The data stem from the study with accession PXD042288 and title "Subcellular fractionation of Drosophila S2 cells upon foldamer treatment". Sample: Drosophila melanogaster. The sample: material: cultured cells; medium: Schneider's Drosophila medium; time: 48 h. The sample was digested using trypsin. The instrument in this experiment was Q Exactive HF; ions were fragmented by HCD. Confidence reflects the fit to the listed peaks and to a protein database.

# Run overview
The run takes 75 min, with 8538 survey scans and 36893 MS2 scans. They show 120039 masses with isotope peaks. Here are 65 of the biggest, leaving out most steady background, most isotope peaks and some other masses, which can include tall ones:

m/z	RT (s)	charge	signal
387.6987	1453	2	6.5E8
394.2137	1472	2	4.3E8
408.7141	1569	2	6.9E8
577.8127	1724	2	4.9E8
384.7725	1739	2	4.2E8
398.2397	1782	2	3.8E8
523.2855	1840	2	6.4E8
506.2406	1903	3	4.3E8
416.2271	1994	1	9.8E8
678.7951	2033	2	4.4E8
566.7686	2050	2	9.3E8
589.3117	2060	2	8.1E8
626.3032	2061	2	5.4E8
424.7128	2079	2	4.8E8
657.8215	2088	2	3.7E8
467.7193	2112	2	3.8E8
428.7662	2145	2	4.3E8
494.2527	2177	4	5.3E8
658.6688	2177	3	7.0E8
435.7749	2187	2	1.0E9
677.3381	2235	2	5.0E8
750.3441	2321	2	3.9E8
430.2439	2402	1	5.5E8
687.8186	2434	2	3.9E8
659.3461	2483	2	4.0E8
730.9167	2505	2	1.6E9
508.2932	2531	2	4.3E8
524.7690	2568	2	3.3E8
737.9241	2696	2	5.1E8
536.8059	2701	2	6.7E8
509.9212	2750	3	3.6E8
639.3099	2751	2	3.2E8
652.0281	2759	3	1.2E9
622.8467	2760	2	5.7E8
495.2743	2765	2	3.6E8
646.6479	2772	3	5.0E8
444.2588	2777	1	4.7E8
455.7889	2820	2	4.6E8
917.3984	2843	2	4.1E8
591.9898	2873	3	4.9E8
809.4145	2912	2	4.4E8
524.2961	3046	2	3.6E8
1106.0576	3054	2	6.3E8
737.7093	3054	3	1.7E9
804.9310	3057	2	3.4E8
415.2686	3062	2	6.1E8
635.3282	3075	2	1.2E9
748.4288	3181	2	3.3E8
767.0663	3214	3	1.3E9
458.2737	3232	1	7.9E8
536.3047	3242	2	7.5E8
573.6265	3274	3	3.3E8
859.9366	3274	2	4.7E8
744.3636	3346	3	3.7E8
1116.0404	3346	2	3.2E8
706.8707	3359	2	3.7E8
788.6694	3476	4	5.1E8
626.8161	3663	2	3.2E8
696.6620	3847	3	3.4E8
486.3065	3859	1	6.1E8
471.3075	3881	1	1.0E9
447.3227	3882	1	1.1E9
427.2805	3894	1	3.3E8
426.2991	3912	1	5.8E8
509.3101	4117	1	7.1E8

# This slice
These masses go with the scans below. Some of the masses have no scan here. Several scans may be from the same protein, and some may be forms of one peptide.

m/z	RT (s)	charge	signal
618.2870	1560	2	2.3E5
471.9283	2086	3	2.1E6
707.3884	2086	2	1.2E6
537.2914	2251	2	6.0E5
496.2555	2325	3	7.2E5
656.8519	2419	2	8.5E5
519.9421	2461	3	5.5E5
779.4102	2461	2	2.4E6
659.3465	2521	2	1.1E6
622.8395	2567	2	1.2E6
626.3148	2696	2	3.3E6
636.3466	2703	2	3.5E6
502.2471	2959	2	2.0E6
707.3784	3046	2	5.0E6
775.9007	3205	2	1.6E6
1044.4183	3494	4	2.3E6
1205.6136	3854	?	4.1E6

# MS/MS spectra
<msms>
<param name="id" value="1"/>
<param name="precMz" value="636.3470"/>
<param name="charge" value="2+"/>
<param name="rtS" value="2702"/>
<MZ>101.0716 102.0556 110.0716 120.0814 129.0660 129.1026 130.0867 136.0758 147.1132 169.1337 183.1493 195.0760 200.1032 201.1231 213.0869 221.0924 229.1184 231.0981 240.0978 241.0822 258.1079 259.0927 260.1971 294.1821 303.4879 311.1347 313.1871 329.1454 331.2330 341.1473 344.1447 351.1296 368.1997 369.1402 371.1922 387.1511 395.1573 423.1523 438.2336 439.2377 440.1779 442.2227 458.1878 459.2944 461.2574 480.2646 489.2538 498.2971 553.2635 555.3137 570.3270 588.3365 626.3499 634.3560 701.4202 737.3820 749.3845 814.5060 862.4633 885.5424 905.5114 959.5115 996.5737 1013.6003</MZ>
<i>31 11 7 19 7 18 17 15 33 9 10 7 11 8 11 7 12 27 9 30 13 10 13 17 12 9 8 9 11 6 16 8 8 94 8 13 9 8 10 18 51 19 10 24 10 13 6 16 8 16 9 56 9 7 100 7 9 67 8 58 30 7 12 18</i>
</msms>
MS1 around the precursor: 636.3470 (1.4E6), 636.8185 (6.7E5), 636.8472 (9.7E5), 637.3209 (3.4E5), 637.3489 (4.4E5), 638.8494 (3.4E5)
Leading candidate: EEQALLEQAIK
Assignment confidence: near certain, 99%
Other candidates: -
Ions assigned:
147.1132,y(1)
260.1971,y(2)
331.2330,y(3)
459.2944,y(4)
588.3365,y(5)
701.4202,y(6)
814.5060,y(7)
885.5424,y(8)
1013.6003,y(9)
259.0927,b(2)
387.1511,b(3)
458.1878,b(4)
129.1026,y(1)-H2O
130.0867,y(1)-NH3
570.3270,y(5)-H2O
996.5737,y(9)-NH3
498.2971,y(9)-H2O++
241.0822,b(2)-H2O
369.1402,b(3)-H2O
440.1779,b(4)-H2O
553.2635,b(5)-H2O
102.0556,a(1)
231.0981,a(2)
200.1032,internal-QA
240.0978,internal-EQ-H2O
258.1079,internal-EQ
311.1347,internal-EQA-H2O
313.1871,internal-QAL
329.1454,internal-EQA
371.1922,internal-LEQ
101.0716,imm Q

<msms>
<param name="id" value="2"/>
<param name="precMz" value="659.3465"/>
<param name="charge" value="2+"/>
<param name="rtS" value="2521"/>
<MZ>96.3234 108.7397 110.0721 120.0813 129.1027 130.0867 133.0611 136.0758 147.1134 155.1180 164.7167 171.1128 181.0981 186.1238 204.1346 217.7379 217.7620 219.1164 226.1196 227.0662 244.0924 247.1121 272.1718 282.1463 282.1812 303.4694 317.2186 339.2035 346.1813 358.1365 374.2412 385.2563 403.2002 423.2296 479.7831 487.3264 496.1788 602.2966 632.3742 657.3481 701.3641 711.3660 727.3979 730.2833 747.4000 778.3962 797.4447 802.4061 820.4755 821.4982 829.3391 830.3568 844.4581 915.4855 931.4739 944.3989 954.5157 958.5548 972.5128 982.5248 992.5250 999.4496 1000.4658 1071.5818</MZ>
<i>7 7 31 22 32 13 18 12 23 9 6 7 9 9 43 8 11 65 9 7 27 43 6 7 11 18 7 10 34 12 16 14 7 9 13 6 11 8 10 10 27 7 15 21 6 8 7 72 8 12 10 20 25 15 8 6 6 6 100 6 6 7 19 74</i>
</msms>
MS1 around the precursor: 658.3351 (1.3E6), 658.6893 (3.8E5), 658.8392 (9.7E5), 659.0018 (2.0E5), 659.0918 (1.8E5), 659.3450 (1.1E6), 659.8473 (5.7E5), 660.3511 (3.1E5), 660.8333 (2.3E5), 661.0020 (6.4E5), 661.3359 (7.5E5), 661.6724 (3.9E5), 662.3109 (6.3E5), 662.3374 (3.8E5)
Leading candidate: DQDHYAVLGLGK selected as M+2
Assignment confidence: very likely, 90%
Other candidates: -
Ions assigned:
147.1134,y(1)
204.1346,y(2)
317.2186,y(3)
374.2412,y(4)
487.3264,y(5)
244.0924,b(2)
496.1788,b(4)
730.2833,b(6)
829.3391,b(7)
999.4496,b(9)
129.1027,y(1)-H2O
130.0867,y(1)-NH3
186.1238,y(2)-H2O
227.0662,b(2)-NH3
110.0721,imm H
136.0758,imm Y

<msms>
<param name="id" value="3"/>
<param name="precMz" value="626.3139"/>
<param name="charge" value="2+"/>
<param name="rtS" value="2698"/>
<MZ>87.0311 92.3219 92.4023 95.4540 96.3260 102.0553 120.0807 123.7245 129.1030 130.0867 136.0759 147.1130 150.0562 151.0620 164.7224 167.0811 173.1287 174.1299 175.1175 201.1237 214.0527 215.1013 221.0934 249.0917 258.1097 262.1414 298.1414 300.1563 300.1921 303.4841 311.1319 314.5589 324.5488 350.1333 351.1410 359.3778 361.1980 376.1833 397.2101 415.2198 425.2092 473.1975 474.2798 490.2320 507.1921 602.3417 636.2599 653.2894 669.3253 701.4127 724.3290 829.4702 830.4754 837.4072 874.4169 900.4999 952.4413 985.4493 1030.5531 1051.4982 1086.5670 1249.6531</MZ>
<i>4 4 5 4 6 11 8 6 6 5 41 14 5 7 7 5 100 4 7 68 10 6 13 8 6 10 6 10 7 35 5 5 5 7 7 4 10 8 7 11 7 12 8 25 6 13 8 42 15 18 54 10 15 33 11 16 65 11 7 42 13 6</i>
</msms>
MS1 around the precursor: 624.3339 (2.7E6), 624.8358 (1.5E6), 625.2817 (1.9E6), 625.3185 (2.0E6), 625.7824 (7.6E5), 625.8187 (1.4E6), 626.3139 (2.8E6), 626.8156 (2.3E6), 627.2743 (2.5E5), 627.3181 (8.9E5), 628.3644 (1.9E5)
Leading candidate: SLVDLAYNNDK
Assignment confidence: near certain, 99%
Other candidates: -
Ions assigned:
147.1130,y(1)
262.1414,y(2)
376.1833,y(3)
490.2320,y(4)
653.2894,y(5)
724.3290,y(6)
837.4072,y(7)
952.4413,y(8)
1051.4982,y(9)
201.1237,b(2)
300.1921,b(3)
415.2198,b(4)
129.1030,y(1)-H2O
130.0867,y(1)-NH3
473.1975,y(4)-NH3
636.2599,y(5)-NH3
397.2101,b(4)-H2O
173.1287,a(2)
215.1013,internal-VD
300.1563,internal-DLA
136.0759,imm Y
174.1299,a(2) 13C
Likely co-fragmented peptide: YGEAQVQIWR, charge 2, m/z 625.32; its peaks: y(1) 175.1175, b(2) 221.0934, b(3) 350.1333, y(2) 361.1980, y(3) 474.2798, y(4) 602.3417, y(5) 701.4127, y(6) 829.4702, y(9) 1086.5670

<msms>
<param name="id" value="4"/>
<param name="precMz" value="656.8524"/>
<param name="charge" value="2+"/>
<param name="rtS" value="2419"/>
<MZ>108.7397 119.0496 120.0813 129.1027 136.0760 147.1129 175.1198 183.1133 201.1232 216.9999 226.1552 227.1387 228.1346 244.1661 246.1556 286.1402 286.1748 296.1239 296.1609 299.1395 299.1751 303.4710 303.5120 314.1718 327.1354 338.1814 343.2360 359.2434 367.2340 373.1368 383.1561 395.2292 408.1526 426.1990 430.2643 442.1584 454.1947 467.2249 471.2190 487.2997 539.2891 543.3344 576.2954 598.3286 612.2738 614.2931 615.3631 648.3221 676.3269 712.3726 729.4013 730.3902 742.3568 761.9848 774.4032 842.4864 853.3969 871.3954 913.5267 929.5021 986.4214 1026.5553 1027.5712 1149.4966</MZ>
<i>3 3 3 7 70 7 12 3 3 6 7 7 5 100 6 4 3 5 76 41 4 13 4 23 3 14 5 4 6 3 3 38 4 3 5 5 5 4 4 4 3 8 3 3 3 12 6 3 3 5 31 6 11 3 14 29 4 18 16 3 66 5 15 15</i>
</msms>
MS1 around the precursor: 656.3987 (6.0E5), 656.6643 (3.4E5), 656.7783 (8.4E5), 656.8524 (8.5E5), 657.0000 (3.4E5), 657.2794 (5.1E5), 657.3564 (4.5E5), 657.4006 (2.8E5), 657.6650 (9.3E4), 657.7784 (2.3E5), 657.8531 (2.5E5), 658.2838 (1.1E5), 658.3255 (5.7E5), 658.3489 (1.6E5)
Leading candidate: GDLNALNQQIAR
Assignment confidence: near certain, 99%
Other candidates: -
Ions assigned:
175.1198,y(1)
246.1556,y(2)
359.2434,y(3)
487.2997,y(4)
615.3631,y(5)
729.4013,y(6)
842.4864,y(7)
913.5267,y(8)
1027.5712,y(9)
286.1402,b(3)
471.2190,b(5)
598.3286,y(5)-NH3
712.3726,y(6)-NH3
383.1561,b(4)-NH3
454.1947,b(5)-NH3

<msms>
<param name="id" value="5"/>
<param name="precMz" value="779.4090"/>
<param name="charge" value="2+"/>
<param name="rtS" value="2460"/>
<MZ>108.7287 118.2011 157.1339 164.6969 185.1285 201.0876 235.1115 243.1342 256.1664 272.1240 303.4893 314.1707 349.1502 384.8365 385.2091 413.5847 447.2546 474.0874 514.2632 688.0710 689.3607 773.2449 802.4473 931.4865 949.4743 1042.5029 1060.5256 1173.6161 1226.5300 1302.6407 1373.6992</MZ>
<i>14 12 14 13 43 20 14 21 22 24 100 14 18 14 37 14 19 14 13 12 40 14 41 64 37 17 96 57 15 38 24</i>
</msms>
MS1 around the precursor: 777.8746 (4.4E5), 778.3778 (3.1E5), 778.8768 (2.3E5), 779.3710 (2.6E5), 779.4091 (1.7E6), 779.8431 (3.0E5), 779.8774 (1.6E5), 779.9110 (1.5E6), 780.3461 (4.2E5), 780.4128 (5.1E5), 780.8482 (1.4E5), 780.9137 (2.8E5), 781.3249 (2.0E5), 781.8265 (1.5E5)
Leading candidate: IAAELEEINQTQAK
Assignment confidence: near certain, 99%
Other candidates: -
Ions assigned:
447.2546,y(4)
689.3607,y(6)
802.4473,y(7)
931.4865,y(8)
1060.5256,y(9)
1173.6161,y(10)
1302.6407,y(11)
1373.6992,y(12)
185.1285,b(2)
256.1664,b(3)
385.2091,b(4)
157.1339,a(2)
201.0876,internal-AE
243.1342,internal-EL
272.1240,internal-AAE
314.1707,internal-AEL

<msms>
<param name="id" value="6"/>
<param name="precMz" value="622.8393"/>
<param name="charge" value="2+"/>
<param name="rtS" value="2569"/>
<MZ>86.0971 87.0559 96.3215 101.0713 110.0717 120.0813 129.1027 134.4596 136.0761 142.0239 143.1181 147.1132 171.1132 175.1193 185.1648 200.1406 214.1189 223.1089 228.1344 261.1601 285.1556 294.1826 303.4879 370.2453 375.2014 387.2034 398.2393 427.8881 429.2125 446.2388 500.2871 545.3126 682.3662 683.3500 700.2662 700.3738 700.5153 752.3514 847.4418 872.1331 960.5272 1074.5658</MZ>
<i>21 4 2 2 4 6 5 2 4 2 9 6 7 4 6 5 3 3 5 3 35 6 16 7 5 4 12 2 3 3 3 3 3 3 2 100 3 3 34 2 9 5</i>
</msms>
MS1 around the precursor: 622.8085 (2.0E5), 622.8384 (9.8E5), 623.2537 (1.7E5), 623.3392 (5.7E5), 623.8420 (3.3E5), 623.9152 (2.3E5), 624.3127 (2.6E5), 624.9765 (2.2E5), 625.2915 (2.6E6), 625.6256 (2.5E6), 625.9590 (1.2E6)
Leading candidate: AVNLFPAGTAQR
Assignment confidence: very likely, 90%
Other candidates: -
Ions assigned:
175.1193,y(1)
700.3738,y(7)
847.4418,y(8)
960.5272,y(9)
1074.5658,y(10)
171.1132,b(2)
285.1556,b(3)
398.2393,b(4)
545.3126,b(5)
682.3662,y(7)-H2O
683.3500,y(7)-NH3
143.1181,a(2)
370.2453,a(4)
200.1406,internal-NL-CO
214.1189,internal-VN
228.1344,internal-NL
261.1601,internal-LF
375.2014,internal-NLF
86.0971,imm L/I
87.0559,imm N
101.0713,imm Q
120.0813,imm F

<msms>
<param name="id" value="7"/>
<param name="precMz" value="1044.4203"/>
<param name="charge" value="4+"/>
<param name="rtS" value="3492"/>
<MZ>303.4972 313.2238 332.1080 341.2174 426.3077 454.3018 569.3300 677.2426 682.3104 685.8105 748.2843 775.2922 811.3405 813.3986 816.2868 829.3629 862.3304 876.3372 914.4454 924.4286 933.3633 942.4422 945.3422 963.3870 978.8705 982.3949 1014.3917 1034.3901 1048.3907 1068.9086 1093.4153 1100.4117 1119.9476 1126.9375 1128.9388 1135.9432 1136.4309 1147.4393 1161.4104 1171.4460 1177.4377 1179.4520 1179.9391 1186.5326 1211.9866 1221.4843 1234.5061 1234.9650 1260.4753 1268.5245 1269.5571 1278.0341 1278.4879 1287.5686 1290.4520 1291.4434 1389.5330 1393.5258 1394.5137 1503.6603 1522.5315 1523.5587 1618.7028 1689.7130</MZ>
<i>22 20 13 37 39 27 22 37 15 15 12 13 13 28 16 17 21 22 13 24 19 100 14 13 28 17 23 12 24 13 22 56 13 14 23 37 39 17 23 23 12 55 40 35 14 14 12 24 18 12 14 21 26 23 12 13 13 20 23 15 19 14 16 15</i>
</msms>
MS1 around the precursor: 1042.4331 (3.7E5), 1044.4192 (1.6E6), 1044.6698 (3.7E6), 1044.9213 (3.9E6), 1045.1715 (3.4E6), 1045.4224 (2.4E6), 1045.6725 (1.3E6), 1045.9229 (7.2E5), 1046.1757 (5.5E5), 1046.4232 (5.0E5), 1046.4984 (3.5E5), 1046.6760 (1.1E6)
Leading candidate: no confident match

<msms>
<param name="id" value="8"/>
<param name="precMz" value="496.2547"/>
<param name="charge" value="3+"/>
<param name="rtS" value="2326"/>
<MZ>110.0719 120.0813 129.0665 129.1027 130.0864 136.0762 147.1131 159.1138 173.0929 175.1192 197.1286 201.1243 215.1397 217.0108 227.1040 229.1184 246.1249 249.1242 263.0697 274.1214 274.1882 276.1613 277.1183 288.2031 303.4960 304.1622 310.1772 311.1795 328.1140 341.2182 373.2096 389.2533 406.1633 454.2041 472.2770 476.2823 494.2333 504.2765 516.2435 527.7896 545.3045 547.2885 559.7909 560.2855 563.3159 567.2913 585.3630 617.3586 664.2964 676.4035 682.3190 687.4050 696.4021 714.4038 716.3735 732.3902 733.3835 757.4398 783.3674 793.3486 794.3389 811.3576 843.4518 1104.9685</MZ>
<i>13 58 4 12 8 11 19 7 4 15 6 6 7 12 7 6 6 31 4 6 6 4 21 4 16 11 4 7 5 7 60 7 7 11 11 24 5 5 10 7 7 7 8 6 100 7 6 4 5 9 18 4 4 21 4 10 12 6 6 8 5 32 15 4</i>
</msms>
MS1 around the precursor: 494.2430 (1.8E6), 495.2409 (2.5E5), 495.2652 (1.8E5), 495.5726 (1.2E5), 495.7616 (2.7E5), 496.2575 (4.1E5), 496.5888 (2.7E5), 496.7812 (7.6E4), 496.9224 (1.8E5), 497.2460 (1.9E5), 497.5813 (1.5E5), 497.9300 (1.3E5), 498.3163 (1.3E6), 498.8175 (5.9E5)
Leading candidate: TSHQLDEISSTLR
Assignment confidence: near certain, 99%
Other candidates: -
Ions assigned:
175.1192,y(1)
288.2031,y(2)
389.2533,y(3)
476.2823,y(4)
563.3159,y(5)
676.4035,y(6)
454.2041,b(4)
567.2913,b(5)
682.3190,b(6)
811.3576,b(7)
545.3045,y(5)-H2O
664.2964,b(6)-H2O
793.3486,b(7)-H2O
794.3389,b(7)-NH3
783.3674,a(7)
494.2333,internal-HQLD
110.0719,imm H
Likely co-fragmented peptide: FEELVPEK, charge 2, m/z 495.76; its peaks: y(1) 147.1131, b(2) 277.1183, y(3) 373.2096, b(3) 406.1633, y(4) 472.2770, y(5) 585.3630, y(6) 714.4038, y(7) 843.4518

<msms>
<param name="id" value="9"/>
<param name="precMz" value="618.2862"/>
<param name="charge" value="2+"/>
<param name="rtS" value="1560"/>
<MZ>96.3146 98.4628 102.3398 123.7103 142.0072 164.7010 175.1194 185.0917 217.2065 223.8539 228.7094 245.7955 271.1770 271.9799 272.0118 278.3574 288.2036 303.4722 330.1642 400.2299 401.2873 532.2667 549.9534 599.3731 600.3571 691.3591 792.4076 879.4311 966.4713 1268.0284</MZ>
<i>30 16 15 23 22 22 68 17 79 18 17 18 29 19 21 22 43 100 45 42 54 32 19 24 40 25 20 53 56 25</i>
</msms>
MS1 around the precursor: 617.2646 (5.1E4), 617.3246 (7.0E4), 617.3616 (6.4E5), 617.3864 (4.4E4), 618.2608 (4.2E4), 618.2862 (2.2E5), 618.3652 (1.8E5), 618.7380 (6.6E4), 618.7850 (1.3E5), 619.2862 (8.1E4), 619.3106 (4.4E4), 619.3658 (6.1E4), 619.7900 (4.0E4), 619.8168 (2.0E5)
Leading candidate: GDPSSTYQPQR
Assignment confidence: near certain, 99%
Other candidates: -
Ions assigned:
175.1194,y(1)
400.2299,y(3)
691.3591,y(5)
792.4076,y(6)
879.4311,y(7)
966.4713,y(8)
532.2667,y(9)++

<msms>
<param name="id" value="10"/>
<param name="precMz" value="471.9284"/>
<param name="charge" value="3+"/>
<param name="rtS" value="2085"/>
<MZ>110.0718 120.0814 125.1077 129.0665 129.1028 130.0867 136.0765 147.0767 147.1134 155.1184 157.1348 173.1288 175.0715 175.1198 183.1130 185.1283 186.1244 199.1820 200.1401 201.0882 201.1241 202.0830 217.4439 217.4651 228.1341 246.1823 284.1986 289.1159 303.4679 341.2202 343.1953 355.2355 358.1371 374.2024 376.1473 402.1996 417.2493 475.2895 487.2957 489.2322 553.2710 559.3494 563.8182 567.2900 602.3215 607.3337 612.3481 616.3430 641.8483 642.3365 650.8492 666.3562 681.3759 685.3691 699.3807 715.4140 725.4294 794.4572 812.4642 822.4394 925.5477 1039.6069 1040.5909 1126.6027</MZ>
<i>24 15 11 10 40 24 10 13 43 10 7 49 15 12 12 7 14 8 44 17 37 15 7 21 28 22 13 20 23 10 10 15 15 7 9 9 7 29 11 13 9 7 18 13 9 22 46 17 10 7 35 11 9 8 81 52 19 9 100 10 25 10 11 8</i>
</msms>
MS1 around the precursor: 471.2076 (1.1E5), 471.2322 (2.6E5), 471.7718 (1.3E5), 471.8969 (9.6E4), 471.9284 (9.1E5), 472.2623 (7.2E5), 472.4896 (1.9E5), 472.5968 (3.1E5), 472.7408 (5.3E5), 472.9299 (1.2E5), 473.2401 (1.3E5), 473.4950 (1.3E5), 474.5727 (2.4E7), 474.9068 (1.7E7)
Leading candidate: LSSSNILSHTQVK
Assignment confidence: near certain, 99%
Other candidates: -
Ions assigned:
147.1134,y(1)
246.1823,y(2)
475.2895,y(4)
612.3481,y(5)
699.3807,y(6)
812.4642,y(7)
925.5477,y(8)
563.8182,y(10)++
607.3337,y(11)++
650.8492,y(12)++
201.1241,b(2)
489.2322,b(5)
602.3215,b(6)
129.1028,y(1)-H2O
130.0867,y(1)-NH3
681.3759,y(6)-H2O
794.4572,y(7)-H2O
641.8483,y(12)-H2O++
642.3365,y(12)-NH3++
183.1130,b(2)-H2O
173.1288,a(2)
147.0767,internal-SS-CO
175.0715,internal-SS
200.1401,internal-NI-CO
202.0830,internal-SN
228.1341,internal-NI
289.1159,internal-SSN
341.2202,internal-NIL
376.1473,internal-SSSN
402.1996,internal-SSNI
110.0718,imm H

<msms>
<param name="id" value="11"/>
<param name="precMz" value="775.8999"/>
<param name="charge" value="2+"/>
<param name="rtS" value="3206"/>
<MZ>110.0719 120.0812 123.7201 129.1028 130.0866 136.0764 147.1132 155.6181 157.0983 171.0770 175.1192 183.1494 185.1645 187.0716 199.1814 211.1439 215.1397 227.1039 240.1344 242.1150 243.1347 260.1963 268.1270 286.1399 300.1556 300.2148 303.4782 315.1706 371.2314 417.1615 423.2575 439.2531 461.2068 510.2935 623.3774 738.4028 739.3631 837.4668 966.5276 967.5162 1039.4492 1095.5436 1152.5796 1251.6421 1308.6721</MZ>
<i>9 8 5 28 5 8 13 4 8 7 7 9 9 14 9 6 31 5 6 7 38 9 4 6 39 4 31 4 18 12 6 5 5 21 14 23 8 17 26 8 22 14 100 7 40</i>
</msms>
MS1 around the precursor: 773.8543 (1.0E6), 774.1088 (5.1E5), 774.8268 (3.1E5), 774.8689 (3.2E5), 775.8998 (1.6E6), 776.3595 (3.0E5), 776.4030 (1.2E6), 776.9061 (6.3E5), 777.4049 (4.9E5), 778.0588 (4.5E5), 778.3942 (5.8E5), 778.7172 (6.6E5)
Leading candidate: LEGVGEEVDISYLK
Assignment confidence: near certain, 99%
Other candidates: -
Ions assigned:
147.1132,y(1)
260.1963,y(2)
423.2575,y(3)
510.2935,y(4)
623.3774,y(5)
738.4028,y(6)
837.4668,y(7)
966.5276,y(8)
1095.5436,y(9)
1152.5796,y(10)
1251.6421,y(11)
1308.6721,y(12)
243.1347,b(2)
300.1556,b(3)
129.1028,y(1)-H2O
130.0866,y(1)-NH3
215.1397,a(2)
157.0983,internal-GV
187.0716,internal-EG
268.1270,internal-EGV-H2O
286.1399,internal-EGV
136.0764,imm Y

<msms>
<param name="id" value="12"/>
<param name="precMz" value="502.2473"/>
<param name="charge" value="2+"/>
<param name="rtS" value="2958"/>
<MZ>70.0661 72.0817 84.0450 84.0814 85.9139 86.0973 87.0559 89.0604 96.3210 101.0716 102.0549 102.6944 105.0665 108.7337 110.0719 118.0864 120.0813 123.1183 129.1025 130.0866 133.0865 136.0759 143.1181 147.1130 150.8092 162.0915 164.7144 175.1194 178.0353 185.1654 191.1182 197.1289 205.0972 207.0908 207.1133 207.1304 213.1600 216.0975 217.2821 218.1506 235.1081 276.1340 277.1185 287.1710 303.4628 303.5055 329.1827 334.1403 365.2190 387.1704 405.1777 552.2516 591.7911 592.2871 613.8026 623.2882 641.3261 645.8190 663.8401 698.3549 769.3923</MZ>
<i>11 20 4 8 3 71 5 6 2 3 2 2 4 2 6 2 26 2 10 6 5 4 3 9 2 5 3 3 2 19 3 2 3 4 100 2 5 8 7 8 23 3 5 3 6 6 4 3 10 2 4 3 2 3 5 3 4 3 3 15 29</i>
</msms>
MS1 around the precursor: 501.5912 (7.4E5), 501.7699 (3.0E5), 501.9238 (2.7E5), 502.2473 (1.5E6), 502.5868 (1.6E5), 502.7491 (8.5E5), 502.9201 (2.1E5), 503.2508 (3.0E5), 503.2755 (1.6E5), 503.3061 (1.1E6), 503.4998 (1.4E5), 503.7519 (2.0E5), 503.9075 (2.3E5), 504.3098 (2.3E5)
Leading candidate: SFAGFEFAK
Assignment confidence: near certain, 99%
Other candidates: -
Ions assigned:
147.1130,y(1)
218.1506,y(2)
365.2190,y(3)
641.3261,y(5)
698.3549,y(6)
769.3923,y(7)
235.1081,b(2)
129.1025,y(1)-H2O
130.0866,y(1)-NH3
207.1133,a(2)
205.0972,internal-GF
276.1340,internal-FAG
277.1185,internal-FE
334.1403,internal-GFE
405.1777,internal-AGFE
84.0450,imm E-H2O
84.0814,imm K-NH3
102.0549,imm E
120.0813,imm F

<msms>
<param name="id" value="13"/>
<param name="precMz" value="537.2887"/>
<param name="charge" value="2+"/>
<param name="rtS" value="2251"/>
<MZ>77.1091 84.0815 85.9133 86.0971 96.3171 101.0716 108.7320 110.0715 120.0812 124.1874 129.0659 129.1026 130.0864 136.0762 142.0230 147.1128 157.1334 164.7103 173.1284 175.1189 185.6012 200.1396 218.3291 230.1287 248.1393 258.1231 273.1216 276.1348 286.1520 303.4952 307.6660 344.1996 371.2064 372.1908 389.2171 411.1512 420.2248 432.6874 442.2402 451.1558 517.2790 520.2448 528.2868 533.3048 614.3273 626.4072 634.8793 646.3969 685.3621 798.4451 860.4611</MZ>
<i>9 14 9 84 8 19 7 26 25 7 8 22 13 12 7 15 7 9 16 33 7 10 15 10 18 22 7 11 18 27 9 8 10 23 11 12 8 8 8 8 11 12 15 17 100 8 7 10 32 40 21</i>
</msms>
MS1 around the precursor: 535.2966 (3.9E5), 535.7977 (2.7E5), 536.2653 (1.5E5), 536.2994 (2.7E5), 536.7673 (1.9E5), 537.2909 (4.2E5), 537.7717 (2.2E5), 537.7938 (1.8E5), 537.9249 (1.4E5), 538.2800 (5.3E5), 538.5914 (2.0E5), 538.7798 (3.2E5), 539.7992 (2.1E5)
Leading candidate: QFLAPGGVER
Assignment confidence: near certain, 99%
Other candidates: -
Ions assigned:
175.1189,y(1)
307.6660,y(6)++
685.3621,y(7)
798.4451,y(8)
276.1348,b(2)
389.2171,b(3)
614.3273,b(6)
286.1520,y(2)-H2O
258.1231,b(2)-H2O
371.2064,b(3)-H2O
372.1908,b(3)-NH3
442.2402,b(4)-H2O
101.0716,a(1)
248.1393,a(2)
528.2868,parent-H2O++
86.0971,imm L/I
120.0812,imm F

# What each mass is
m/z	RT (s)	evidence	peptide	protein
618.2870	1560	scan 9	GDPSSTYQPQR	Snap29
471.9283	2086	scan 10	LSSSNILSHTQVK	Dolichyl-diphosphooligosaccharide--protein glycosyltransferase subunit 1 (R9S0M5)
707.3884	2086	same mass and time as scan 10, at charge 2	LSSSNILSHTQVK	Dolichyl-diphosphooligosaccharide--protein glycosyltransferase subunit 1 (R9S0M5)
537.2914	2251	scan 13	QFLAPGGVER	LD23875p (Q9VP77)
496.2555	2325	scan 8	TSHQLDEISSTLR	Snap29
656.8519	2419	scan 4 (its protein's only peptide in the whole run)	GDLNALNQQIAR	Syx5 (rests on one peptide)
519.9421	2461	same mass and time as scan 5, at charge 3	IAAELEEINQTQAK	LD23875p (Q9VP77)
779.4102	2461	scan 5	IAAELEEINQTQAK	LD23875p (Q9VP77)
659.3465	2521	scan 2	DQDHYAVLGLGK selected as M+2	LD23875p (Q9VP77)
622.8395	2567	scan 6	AVNLFPAGTAQR	LD23875p (Q9VP77)
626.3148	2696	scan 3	SLVDLAYNNDK	LD23875p (Q9VP77)
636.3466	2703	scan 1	EEQALLEQAIK	LD23875p (Q9VP77)
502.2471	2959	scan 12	SFAGFEFAK	Dek
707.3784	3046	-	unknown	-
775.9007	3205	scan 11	LEGVGEEVDISYLK	LD23875p (Q9VP77)
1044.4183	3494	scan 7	unknown	-
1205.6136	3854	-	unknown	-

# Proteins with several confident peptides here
- Scans 1, 2, 3, 5, 6, 11 and 13: 7 peptides of LD23875p (Dmel\CG10565, Q9VP77). These scans cover residues 36-45, 52-65, 74-85, 255-265, 401-414, 446-457 and 589-599 of its 646 residues.
- Scans 8 and 9: 2 peptides of LD03592p (Snap29, Q9W1I8). These scans cover residues 116-128 and 205-215 of its 284 residues.